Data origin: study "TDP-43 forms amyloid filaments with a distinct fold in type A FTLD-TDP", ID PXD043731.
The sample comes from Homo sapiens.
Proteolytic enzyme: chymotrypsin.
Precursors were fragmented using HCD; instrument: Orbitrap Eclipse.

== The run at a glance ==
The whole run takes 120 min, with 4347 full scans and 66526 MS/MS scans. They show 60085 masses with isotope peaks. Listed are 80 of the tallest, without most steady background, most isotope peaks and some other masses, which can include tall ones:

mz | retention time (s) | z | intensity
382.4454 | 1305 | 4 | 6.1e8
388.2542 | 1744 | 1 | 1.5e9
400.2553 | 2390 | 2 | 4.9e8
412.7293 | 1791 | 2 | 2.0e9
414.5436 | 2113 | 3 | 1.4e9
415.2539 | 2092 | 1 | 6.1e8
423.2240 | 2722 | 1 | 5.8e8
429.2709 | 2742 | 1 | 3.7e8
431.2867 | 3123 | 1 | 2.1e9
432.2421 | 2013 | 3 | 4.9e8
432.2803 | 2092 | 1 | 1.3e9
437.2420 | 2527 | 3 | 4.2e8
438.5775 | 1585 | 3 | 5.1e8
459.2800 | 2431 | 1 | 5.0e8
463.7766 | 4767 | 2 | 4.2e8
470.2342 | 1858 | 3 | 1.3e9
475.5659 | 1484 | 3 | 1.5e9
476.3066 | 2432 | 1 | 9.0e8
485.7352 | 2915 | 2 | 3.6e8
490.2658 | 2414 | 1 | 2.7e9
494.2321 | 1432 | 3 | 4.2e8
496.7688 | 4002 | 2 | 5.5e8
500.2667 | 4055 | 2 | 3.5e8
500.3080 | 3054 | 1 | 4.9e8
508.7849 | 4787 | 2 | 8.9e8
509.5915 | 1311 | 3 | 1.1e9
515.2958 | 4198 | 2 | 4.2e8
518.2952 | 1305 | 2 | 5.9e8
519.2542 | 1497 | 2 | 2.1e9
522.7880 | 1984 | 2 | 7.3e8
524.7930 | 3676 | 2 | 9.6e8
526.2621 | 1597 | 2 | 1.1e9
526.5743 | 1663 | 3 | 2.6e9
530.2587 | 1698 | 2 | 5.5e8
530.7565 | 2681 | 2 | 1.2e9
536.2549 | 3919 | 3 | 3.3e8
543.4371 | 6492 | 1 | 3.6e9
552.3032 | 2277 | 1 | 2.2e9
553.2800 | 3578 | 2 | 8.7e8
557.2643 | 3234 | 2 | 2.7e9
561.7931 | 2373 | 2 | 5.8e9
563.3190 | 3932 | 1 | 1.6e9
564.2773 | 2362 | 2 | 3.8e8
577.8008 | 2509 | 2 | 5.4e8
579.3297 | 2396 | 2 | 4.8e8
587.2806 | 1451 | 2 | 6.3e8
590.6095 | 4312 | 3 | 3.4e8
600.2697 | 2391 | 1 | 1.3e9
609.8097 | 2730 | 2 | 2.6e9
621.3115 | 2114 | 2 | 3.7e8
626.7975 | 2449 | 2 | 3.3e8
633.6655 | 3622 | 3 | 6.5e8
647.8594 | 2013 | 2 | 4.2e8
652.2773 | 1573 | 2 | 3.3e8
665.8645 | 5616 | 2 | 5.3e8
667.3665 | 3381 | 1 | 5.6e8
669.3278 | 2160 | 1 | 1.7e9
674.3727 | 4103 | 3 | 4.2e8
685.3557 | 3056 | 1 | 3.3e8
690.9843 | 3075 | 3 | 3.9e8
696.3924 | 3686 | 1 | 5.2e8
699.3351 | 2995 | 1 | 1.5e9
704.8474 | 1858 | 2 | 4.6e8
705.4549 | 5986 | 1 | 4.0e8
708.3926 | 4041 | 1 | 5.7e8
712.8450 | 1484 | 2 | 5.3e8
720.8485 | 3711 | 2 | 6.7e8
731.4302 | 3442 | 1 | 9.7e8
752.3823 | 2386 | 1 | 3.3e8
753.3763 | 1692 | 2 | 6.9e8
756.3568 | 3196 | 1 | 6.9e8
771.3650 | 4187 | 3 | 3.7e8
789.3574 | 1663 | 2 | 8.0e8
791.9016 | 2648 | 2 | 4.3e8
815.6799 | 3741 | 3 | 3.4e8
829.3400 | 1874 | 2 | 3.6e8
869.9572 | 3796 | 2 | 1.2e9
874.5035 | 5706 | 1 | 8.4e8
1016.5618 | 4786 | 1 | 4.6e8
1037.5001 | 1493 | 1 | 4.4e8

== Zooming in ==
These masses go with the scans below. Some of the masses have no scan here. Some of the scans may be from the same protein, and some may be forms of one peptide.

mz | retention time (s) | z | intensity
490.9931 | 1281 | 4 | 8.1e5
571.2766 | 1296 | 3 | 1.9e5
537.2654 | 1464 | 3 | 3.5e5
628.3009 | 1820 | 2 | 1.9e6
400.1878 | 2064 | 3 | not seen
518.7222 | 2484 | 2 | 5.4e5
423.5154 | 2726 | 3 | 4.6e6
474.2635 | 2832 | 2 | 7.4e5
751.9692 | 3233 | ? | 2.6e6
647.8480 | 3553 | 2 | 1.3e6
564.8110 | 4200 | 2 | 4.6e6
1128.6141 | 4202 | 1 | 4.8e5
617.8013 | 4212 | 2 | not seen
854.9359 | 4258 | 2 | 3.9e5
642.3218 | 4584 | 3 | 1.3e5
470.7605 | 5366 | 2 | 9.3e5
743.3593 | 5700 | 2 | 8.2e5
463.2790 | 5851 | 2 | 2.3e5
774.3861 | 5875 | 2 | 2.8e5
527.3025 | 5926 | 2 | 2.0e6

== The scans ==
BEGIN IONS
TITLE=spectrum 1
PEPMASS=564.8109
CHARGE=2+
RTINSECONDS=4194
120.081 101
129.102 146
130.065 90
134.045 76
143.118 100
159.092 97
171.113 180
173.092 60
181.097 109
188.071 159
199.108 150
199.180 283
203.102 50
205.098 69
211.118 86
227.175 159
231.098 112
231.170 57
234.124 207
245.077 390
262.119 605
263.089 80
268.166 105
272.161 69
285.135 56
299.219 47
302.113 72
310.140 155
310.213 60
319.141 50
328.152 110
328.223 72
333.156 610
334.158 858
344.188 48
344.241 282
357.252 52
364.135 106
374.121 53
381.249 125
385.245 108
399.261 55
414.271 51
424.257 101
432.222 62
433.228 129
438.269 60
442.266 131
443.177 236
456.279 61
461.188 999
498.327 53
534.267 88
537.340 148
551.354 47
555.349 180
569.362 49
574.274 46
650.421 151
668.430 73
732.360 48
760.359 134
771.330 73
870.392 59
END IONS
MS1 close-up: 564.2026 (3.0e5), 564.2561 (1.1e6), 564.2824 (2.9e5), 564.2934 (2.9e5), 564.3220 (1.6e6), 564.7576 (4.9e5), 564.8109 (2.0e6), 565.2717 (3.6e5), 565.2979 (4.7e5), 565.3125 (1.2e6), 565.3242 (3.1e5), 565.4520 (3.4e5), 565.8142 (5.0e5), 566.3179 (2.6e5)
Explained peaks:
- 134.05: y1
- 199.18: a2
- 227.18: b2
- 245.08: y2-H2O
- 263.09: y2
- 268.17: int. GLP
- 272.16: int. TAV
- 310.14: int. PTE-H2O
- 310.21: b3-H2O
- 328.15: int. PTE
- 328.22: b3
- 364.14: y3
- 381.25: b4-H2O
- 385.25: int. LTAV
- 399.26: b4
- 443.18: y4-H2O
- 461.19: y4
- 498.33: b5
- 537.34: b6-H2O
- 555.35: b6
- 574.27: y5
- 650.42: b7-H2O
- 668.43: b7
Rank 1: ILTAVGLPTED
How sure: 99%
Source protein: Excitatory amino acid transporter 2 (SLC1A2, P43004)

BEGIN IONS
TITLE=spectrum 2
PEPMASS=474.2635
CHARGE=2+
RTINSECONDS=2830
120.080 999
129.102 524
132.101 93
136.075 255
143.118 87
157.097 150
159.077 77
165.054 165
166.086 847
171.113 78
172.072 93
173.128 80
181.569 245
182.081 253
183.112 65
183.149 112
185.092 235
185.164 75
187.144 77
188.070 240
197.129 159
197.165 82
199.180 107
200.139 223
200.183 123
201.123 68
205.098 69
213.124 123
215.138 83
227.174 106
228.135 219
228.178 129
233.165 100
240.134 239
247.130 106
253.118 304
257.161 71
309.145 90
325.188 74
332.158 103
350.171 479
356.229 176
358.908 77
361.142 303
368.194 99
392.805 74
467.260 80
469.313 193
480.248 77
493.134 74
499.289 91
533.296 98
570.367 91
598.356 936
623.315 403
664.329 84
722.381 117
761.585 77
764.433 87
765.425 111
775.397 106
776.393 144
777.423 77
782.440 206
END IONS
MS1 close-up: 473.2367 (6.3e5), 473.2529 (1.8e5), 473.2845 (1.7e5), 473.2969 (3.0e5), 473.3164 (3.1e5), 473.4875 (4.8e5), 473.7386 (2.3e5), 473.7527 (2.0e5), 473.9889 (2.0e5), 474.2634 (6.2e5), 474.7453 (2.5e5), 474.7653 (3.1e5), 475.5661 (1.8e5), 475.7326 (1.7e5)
Explained peaks:
- 120.08: imm(F)
- 157.10: int. PS-CO
- 166.09: y1
- 185.09: int. PS
- 200.14: int. QV-CO
- 228.14: int. QV
- 240.13: b2-NH3
- 253.12: y2
- 257.16: b2
- 332.16: y3-H2O
- 350.17: y3
- 356.23: b3
- 469.31: b4
- 598.36: b5
- 764.43: b7-H2O
- 782.44: b7
Rank 1: KQVLEPSF
How sure: 99%
Source protein: Elongation factor 1-gamma (EEF1G, P26641)

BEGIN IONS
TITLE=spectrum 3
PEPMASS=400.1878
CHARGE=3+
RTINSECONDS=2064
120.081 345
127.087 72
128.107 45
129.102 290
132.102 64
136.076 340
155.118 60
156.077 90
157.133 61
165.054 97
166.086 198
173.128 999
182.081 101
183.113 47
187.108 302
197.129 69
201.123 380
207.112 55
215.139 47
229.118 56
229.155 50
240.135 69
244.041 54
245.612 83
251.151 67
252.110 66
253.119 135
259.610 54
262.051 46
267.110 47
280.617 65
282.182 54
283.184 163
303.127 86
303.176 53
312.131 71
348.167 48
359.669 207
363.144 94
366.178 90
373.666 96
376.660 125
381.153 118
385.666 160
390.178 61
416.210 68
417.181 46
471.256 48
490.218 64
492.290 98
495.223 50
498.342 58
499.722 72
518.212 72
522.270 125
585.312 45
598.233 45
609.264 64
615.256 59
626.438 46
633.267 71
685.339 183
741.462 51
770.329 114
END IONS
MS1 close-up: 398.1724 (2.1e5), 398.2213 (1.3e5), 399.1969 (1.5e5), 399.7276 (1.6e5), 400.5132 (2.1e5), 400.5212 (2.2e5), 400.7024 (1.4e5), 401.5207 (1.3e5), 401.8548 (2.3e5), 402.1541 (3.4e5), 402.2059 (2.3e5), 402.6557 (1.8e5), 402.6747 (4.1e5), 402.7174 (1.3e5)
Explained peaks:
- 120.08: imm(F)
- 166.09: y1
- 173.13: a2
- 183.11: b2-H2O
- 201.12: b2
- 253.12: y2
- 348.17: b6++
- 363.14: int. HEN-H2O
- 366.18: int. DIH
- 376.66: y6-H2O++
- 381.15: int. HEN
- 385.67: y6++
- 390.18: y3
- 495.22: int. DIHE
- 499.72: y8++
- 518.21: int. HENH
- 615.26: y5-H2O
- 633.27: y5
- 770.33: y6
Rank 1: SLDIHENHSF
How sure: 99%
Source protein: Tripeptidyl-peptidase 2 (TPP2, P29144)

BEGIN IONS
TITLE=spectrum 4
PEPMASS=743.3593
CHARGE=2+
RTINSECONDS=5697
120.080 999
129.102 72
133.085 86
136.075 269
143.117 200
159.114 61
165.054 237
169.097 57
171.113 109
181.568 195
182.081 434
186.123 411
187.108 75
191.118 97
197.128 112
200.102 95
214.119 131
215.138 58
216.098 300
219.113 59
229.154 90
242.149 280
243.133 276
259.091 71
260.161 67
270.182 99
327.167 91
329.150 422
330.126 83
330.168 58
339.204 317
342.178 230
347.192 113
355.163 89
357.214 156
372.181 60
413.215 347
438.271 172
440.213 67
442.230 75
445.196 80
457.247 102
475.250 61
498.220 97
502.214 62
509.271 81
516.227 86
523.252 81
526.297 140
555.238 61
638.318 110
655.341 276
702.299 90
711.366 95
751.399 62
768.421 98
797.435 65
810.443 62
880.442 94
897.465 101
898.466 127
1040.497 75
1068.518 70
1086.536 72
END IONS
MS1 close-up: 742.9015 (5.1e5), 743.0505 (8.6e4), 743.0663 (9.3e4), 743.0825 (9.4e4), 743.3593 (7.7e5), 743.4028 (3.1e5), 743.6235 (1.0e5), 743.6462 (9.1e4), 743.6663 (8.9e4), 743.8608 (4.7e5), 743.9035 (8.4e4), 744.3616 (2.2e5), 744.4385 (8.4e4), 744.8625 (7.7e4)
Explained peaks:
- 120.08: imm(F)
- 136.08: imm(Y)
- 143.12: a2
- 171.11: b2
- 182.08: y1
- 270.18: b3
- 329.15: y2
- 339.20: b4-H2O
- 357.21: b4
- 438.27: b5-H2O
- 445.20: int. ESVE
- 711.37: b8-H2O
- 810.44: b9-H2O
- 1068.52: b11-H2O
- 1086.54: b11
Rank 1: GLVSVGESVEEAFY
How sure: 90%
Source protein: Alpha-adducin (ADD1, P35611)

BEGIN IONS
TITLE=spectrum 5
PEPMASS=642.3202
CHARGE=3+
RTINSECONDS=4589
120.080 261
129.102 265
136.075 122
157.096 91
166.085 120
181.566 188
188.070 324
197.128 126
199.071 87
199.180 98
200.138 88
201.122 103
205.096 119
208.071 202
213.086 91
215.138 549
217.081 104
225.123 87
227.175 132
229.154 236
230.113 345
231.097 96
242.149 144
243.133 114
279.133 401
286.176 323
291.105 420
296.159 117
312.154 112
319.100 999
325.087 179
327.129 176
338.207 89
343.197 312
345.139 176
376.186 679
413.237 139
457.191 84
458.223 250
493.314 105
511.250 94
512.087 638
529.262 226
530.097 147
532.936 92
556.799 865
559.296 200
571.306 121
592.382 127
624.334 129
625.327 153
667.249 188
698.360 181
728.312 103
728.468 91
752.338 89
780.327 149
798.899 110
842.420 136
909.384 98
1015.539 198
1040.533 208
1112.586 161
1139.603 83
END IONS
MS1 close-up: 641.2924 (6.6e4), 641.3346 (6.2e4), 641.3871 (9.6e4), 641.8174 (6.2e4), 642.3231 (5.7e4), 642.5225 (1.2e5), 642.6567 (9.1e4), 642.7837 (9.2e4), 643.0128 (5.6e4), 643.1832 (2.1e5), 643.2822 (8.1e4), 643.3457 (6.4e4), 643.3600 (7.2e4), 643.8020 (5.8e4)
Explained peaks:
- 120.08: imm(F)
- 166.09: y1
- 215.14: a2
- 225.12: b2-H2O
- 243.13: b2
- 312.15: b3-H2O
- 493.31: y4
- 592.38: y5
- 1040.53: y9
- 1139.60: y10
Rank 1: EISPTEEVGDFEVKAKF
How sure: 90%
Source protein: Ras GTPase-activating-like protein IQGAP1 (IQGAP1, P46940)

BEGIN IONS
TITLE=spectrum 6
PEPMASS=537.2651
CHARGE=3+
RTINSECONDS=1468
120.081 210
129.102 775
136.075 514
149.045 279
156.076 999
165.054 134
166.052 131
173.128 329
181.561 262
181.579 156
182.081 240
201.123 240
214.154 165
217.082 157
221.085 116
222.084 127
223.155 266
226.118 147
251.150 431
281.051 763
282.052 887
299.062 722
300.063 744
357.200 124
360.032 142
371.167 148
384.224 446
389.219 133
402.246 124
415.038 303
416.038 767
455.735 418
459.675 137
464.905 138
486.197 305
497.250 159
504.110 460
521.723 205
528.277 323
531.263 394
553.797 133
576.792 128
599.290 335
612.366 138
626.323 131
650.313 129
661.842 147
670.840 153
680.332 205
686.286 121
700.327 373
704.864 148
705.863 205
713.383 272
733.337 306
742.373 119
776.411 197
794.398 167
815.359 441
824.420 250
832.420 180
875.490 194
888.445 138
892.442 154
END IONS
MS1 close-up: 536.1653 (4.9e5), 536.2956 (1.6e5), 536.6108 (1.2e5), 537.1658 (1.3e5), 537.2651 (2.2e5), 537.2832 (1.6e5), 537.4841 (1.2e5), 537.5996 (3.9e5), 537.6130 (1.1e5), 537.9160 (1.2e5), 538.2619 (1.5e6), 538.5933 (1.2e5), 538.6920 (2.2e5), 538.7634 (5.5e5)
Explained peaks:
- 156.08: y1
- 223.16: a2
- 251.15: b2
- 371.17: y3
- 389.22: b7-H2O++
- 455.74: b8++
- 486.20: y4
- 497.25: b9-H2O++
- 531.26: p-H2O+++
- 553.80: b10-H2O++
- 599.29: y5
- 680.33: y12++
- 700.33: y6
- 815.36: y7
- 892.44: b8-H2O
Rank 1: HLSKSELDTIDSQH
How sure: 99%
Source protein: Excitatory amino acid transporter 2 (SLC1A2, P43004)

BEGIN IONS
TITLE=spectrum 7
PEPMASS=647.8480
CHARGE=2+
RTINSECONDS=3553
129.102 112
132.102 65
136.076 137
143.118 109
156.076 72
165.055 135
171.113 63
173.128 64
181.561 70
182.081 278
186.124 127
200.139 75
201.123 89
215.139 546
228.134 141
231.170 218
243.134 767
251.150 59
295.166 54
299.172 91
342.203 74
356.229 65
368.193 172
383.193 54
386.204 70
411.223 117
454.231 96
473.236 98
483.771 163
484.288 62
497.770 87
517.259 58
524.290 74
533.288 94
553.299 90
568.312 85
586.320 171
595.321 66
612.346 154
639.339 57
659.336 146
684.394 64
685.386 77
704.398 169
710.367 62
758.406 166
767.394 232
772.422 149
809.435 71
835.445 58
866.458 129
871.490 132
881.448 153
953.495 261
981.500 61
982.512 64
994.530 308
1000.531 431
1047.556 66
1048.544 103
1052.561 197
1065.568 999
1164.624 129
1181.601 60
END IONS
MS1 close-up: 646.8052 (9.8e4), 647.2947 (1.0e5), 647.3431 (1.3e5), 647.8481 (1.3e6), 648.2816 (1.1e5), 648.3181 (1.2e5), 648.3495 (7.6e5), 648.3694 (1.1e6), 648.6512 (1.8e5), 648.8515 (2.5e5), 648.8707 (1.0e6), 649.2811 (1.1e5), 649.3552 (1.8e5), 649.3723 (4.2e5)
Explained peaks:
- 136.08: imm(Y)
- 182.08: y1
- 215.14: a2
- 243.13: b2
- 295.17: y2
- 342.20: b3
- 356.23: int. VGKA
- 411.22: b4-H2O
- 639.34: p-NH3++
- 710.37: y6
- 767.39: y7
- 866.46: y8
- 953.50: y9
- 982.51: b10-H2O
- 1000.53: b10
- 1052.56: y10
- 1181.60: y11
Rank 1: LEVSVGKATDIY
How sure: 99%
Source protein: Sodium channel regulatory subunit beta-4 (SCN4B, Q8IWT1)

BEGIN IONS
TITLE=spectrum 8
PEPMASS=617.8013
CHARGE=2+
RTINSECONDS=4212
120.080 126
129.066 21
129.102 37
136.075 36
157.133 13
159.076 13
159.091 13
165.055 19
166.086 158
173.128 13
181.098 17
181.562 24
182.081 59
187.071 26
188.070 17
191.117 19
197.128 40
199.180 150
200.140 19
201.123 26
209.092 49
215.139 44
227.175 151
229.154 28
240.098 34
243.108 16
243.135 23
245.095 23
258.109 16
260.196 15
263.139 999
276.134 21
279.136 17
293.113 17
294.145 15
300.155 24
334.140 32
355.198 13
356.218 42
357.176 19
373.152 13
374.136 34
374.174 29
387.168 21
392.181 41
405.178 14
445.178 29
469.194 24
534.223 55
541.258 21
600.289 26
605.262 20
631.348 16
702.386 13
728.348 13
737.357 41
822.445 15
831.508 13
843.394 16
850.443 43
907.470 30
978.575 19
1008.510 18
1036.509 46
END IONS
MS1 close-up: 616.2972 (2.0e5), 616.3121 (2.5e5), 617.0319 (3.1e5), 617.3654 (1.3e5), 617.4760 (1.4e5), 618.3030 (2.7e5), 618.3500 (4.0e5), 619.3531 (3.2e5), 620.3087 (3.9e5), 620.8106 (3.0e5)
Explained peaks:
- 120.08: imm(F)
- 166.09: y1
- 215.14: a2
- 243.14: b2
- 276.13: y2-H2O
- 294.15: y2
- 469.19: b4-H2O
- 600.29: b5
- 728.35: b6
Rank 1: EIEDLQVNQF
How sure: 85%
Source protein: Ras GTPase-activating-like protein IQGAP1 (IQGAP1, P46940)

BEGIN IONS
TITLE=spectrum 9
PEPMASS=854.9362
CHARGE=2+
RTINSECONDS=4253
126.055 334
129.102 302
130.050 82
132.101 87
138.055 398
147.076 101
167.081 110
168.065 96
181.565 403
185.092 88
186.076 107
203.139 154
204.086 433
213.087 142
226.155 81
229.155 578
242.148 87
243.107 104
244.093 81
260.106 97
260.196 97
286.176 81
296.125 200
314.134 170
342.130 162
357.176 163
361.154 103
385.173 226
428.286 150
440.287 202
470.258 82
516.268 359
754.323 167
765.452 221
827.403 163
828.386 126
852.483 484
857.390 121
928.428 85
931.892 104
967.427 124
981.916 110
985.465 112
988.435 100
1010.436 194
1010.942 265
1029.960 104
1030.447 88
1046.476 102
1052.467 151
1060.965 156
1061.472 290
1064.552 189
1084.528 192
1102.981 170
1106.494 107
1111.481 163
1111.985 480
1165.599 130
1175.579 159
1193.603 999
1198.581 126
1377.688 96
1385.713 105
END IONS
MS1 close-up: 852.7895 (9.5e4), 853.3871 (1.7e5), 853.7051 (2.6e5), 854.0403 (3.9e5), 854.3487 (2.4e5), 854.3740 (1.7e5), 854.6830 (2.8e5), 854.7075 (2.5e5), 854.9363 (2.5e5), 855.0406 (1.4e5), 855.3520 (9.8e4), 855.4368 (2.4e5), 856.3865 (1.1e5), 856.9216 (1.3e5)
Explained peaks:
- 132.10: y1
- 203.14: y2
- 226.16: b2
- 296.13: int. EPS-H2O
- 314.13: int. EPS
- 342.13: int. PDE
- 385.17: int. PSEA
- 440.29: b4
- 516.27: y5
- 765.45: b7
- 852.48: b8
- 857.39: y8
- 1064.55: b10
- 1193.60: b11
- 1377.69: b13
Rank 1: KPTLPDLSPDEPSEAL
How sure: 99%
Source protein: Alpha-adducin (ADD1, P35611)

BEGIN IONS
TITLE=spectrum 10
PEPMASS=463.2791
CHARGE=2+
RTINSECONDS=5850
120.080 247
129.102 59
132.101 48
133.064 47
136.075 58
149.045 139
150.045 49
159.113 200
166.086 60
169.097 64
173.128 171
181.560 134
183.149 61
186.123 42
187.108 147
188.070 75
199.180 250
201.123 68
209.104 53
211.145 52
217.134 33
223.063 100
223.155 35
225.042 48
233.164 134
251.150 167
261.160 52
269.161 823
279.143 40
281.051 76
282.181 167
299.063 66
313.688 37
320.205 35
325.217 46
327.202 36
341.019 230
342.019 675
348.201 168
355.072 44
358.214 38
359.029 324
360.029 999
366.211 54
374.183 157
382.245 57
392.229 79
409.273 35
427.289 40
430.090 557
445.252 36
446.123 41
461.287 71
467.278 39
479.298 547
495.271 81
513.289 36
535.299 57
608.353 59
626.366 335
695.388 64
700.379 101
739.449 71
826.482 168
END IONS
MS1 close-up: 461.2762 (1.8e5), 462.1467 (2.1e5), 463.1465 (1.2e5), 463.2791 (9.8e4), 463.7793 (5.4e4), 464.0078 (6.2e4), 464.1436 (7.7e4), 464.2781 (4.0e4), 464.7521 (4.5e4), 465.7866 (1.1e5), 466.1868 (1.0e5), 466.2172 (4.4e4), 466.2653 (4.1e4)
Explained peaks:
- 120.08: imm(F)
- 132.10: y1
- 159.11: a2
- 169.10: b2-H2O
- 187.11: b2
- 251.15: y2-H2O
- 269.16: y2
- 282.18: b3-H2O
- 313.69: y5++
- 348.20: int. PIH
- 358.21: int. LFP
- 382.25: y3
- 461.29: y4-H2O
- 479.30: y4
- 495.27: int. FPIH
- 626.37: y5
- 739.45: y6
- 826.48: y7
Rank 1: VSLFPIHL
How sure: 99%
Source protein: Etoposide-induced protein 2.4 homolog (EI24, O14681)

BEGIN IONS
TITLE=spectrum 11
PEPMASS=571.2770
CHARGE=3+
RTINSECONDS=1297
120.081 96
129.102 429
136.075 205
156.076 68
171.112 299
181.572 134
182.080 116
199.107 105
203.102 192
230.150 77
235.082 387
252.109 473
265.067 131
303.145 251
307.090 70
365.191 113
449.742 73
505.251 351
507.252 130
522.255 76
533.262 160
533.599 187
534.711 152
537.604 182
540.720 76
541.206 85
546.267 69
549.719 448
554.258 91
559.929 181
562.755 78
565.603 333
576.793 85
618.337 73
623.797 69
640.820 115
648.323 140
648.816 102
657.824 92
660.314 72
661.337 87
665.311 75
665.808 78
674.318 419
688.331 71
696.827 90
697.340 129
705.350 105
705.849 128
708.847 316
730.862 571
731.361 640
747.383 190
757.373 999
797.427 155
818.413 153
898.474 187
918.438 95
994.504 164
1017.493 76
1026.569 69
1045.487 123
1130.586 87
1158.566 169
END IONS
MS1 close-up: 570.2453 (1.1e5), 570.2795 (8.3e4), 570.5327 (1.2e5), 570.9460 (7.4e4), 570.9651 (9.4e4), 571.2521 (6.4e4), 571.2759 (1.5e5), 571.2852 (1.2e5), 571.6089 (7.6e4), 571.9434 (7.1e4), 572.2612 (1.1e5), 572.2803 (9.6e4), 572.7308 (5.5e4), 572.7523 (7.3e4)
Explained peaks:
- 120.08: imm(F)
- 235.08: b2-NH3
- 252.11: b2
- 303.15: y2
- 365.19: b3
- 533.26: y13+++
- 533.60: y13+++ iso1
- 565.60: p-NH3+++
- 576.79: b10++
- 623.80: y10++
- 640.82: b11++
- 665.31: y11-H2O++
- 665.81: y11-NH3++
- 674.32: y11++
- 696.83: b12-NH3++
- 705.35: b12++
- 705.85: b12++ iso1
- 730.86: y12++
- 731.36: y12++ iso1
Rank 1: NHITTRVNSEQEHF
How sure: 90%
Source protein: Alpha-adducin (ADD1, P35611)

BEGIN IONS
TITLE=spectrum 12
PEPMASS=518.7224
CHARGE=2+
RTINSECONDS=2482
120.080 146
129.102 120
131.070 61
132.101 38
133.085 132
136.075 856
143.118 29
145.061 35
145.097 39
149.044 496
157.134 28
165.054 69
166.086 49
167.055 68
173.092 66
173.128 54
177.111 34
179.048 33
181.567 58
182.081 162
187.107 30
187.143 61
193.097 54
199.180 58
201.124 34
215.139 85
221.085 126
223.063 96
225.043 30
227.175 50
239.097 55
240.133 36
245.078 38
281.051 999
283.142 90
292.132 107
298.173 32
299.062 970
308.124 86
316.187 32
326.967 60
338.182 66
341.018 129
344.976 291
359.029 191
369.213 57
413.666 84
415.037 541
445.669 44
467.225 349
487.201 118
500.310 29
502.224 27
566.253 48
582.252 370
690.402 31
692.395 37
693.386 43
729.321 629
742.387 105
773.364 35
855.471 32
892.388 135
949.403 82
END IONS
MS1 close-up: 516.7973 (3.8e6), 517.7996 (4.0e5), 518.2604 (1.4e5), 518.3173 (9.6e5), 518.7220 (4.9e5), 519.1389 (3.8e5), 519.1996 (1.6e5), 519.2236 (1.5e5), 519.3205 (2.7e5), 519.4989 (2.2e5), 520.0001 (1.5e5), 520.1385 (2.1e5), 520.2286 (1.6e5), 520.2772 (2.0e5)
Explained peaks:
- 120.08: imm(F)
- 136.08: imm(Y)
- 145.06: b2
- 182.08: y1
- 308.12: b3
- 338.18: y2
- 467.23: y3
- 582.25: y4
- 729.32: y5
- 892.39: y6
- 949.40: y7
Rank 1: SGYFDERY
How sure: 99%
Source protein: Creatine kinase U-type, mitochondrial (CKMT1A, P12532)

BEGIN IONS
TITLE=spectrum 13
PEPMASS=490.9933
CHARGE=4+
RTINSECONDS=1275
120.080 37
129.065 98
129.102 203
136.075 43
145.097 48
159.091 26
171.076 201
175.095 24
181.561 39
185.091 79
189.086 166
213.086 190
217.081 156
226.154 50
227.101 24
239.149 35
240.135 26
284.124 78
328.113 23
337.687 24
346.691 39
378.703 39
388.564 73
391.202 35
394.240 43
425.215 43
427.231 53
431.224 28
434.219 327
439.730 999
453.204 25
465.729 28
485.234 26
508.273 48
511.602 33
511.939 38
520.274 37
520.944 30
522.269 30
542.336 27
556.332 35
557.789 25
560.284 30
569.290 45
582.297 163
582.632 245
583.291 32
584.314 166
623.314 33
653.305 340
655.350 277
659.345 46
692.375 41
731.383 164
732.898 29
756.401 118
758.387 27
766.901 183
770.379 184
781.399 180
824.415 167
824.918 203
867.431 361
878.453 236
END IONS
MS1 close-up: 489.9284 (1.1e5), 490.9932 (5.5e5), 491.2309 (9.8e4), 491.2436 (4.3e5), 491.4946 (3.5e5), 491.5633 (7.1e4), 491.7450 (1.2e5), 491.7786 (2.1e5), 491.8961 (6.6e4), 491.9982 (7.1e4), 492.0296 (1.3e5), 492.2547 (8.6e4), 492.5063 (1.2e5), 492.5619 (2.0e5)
Explained peaks:
- 136.08: imm(Y)
- 159.09: imm(W)
- 185.09: int. PS
- 189.09: a2
- 213.09: int. DP
- 217.08: b2
- 226.15: int. PK
- 284.12: int. PDA
- 328.11: int. DPD
- 391.20: y5++
- 439.73: y6++
- 465.73: y15++++
- 511.60: y12+++
- 511.94: y12+++ iso1
- 582.30: y14+++
- 582.63: y14+++ iso1
- 584.31: int. PSRKD
- 653.31: y4
- 731.38: y11++
- 758.39: y12-NH3++
- 766.90: y12++
- 781.40: y5
- 824.42: y13++
- 824.92: y13++ iso1
- 878.45: y6
Rank 1: TDPDAPSRKDPKYREW
How sure: 90%
Source protein: Phosphatidylethanolamine-binding protein 1 (PEBP1, P30086)

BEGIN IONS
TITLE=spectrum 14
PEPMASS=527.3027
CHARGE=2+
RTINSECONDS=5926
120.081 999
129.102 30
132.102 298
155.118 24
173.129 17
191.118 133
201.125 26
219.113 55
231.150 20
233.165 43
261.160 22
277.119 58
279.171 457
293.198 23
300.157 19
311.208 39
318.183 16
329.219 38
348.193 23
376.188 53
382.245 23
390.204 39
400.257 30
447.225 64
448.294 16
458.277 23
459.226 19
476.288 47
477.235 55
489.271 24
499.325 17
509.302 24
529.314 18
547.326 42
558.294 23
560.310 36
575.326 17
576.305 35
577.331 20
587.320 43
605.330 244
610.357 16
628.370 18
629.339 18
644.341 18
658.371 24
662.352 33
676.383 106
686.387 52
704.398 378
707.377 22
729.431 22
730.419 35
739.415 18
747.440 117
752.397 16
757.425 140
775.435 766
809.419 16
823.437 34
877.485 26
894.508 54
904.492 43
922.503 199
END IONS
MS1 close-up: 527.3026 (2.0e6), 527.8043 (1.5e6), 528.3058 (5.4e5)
Explained peaks:
- 120.08: imm(F)
- 132.10: y1
- 173.13: int. SI-CO
- 191.12: int. AF-CO
- 201.13: int. SI
- 219.11: int. AF
- 261.16: y2-H2O
- 277.12: int. FE
- 279.17: y2
- 300.16: int. EVA
- 311.21: b3-H2O
- 318.18: int. VAF
- 329.22: b3
- 348.19: int. SIF
- 376.19: int. FEV
- 390.20: int. IFE
- 447.23: int. FEVA
- 448.29: a4
- 458.28: b4-H2O
- 476.29: b4
- 477.24: int. SIFE
- 489.27: int. IFEV
- 560.31: y5-H2O
- 577.33: a5
- 587.32: b5-H2O
- 605.33: b5
- 686.39: b6-H2O
- 704.40: b6
- 707.38: y6-H2O
- 747.44: a7
- 757.43: b7-H2O
- 775.44: b7
- 894.51: a8
- 904.49: b8-H2O
- 922.50: b8
Rank 1: KSIFEVAFL
How sure: 99%
Source protein: Gap junction alpha-1 protein (GJA1, P17302)

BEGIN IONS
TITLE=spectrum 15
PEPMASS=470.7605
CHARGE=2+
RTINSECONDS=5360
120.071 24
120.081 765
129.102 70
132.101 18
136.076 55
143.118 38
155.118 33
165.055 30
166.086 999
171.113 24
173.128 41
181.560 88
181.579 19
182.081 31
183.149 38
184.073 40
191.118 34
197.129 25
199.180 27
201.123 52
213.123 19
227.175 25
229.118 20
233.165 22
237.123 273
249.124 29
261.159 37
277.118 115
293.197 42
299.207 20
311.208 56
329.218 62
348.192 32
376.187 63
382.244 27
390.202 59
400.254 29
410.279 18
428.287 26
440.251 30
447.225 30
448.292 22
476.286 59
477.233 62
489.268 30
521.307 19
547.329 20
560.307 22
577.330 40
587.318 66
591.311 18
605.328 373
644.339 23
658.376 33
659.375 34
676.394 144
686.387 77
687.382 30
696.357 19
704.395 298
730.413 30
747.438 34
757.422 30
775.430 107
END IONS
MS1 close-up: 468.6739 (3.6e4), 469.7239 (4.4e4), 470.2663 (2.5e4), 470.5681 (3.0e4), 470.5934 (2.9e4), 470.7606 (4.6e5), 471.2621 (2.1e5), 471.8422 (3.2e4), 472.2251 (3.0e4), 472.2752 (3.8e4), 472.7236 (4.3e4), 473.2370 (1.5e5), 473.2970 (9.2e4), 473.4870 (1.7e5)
Against scan 14, the neutral mass is about 113.08 Da lighter. Shared peaks include that scan's b3, b4, b5, b6 and b7. Moved by the same mass: that scan's y2 to 166.09 (y1 here).
Explained peaks:
- 120.08: imm(F)
- 143.12: int. VA-CO
- 166.09: y1
- 171.11: int. VA
- 173.13: int. SI-CO
- 201.12: int. SI
- 229.12: int. EV
- 233.17: int. IF-CO
- 237.12: y2
- 249.12: int. FE-CO
- 261.16: int. IF
- 277.12: int. FE
- 311.21: b3-H2O
- 329.22: b3
- 348.19: int. SIF
- 376.19: int. FEV
- 390.20: int. IFE
- 447.23: y4-H2O
- 448.29: a4
- 476.29: b4
- 477.23: int. SIFE
- 489.27: int. IFEV
- 577.33: a5
- 587.32: b5-H2O
- 605.33: b5
- 686.39: b6-H2O
- 704.40: b6
- 747.44: a7
- 757.42: b7-H2O
- 775.43: b7
Rank 1: KSIFEVAF
How sure: 99%
Source protein: Gap junction alpha-1 protein (GJA1, P17302)

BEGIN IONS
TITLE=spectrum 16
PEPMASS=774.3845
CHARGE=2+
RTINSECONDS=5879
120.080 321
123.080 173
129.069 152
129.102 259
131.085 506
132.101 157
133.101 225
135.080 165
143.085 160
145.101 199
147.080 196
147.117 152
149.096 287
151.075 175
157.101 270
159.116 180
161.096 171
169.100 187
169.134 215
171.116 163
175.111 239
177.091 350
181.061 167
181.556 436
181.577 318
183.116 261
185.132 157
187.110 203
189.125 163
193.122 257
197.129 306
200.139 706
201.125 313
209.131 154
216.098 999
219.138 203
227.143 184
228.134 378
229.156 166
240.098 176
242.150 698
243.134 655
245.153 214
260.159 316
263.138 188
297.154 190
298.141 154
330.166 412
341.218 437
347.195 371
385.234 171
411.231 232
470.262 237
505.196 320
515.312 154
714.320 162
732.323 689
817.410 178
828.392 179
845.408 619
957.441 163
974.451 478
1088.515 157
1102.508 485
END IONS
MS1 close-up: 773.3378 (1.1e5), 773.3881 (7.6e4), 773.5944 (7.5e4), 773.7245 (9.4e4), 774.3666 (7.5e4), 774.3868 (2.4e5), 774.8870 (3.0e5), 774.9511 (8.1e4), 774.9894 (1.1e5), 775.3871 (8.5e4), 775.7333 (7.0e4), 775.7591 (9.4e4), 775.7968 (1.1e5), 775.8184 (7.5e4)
Explained peaks:
- 132.10: y1
- 200.14: a2
- 228.13: b2
- 242.15: y2-H2O
- 243.13: y2-NH3
- 260.16: y2
- 330.17: y3-NH3
- 341.22: b3
- 347.20: y3
- 470.26: b4
- 505.20: int. LEM[+15.9949]D
- 714.32: b6-H2O
- 732.32: b6
- 817.41: a7
- 845.41: b7
- 974.45: b8
- 1102.51: b9
Rank 1: NLLEM[+15.9949]DIEQVSQL
How sure: 99%
Source protein: Endophilin-A1 (SH3GL2, Q99962)

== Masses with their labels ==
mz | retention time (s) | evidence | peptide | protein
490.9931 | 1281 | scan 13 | TDPDAPSRKDPKYREW | PEBP1
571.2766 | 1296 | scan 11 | NHITTRVNSEQEHF | ADD1
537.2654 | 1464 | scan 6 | HLSKSELDTIDSQH | SLC1A2
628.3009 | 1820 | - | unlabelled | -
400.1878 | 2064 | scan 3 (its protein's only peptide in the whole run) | SLDIHENHSF | TPP2 (rests on one peptide)
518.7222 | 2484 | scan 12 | SGYFDERY | CKMT1A
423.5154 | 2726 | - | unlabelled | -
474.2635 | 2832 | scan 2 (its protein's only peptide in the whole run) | KQVLEPSF | EEF1G (rests on one peptide)
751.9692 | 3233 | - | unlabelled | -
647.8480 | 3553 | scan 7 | LEVSVGKATDIY | SCN4B
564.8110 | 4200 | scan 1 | ILTAVGLPTED | SLC1A2
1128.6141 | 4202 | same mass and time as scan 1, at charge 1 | ILTAVGLPTED | SLC1A2
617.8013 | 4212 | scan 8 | EIEDLQVNQF | IQGAP1
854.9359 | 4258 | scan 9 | KPTLPDLSPDEPSEAL | ADD1
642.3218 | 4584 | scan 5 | EISPTEEVGDFEVKAKF | IQGAP1
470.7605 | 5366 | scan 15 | KSIFEVAF | GJA1
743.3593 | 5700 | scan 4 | GLVSVGESVEEAFY | ADD1
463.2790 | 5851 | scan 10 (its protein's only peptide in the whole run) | VSLFPIHL | EI24 (rests on one peptide)
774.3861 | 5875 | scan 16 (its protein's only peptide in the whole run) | NLLEM[+15.9949]DIEQVSQL | SH3GL2 (rests on one peptide)
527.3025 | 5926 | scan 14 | KSIFEVAFL | GJA1

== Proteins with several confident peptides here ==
- Scans 1 and 6: 2 peptides of Excitatory amino acid transporter 2 (SLC1A2, P43004). These scans cover residues 453-463 and 495-508 of its 574 residues.
- Scans 4, 9 and 11: 3 peptides of Alpha-adducin (ADD1, P35611). These scans cover residues 167-180, 303-316 and 638-653 of its 737 residues.
- Scans 5 and 8: 2 peptides of Ras GTPase-activating-like protein IQGAP1 (IQGAP1, P46940). These scans cover residues 1576-1585 and 1591-1607 of its 1657 residues.
- Scans 14 and 15: 2 peptides of Gap junction alpha-1 protein (GJA1, P17302). These scans cover residues 162-170 of its 382 residues.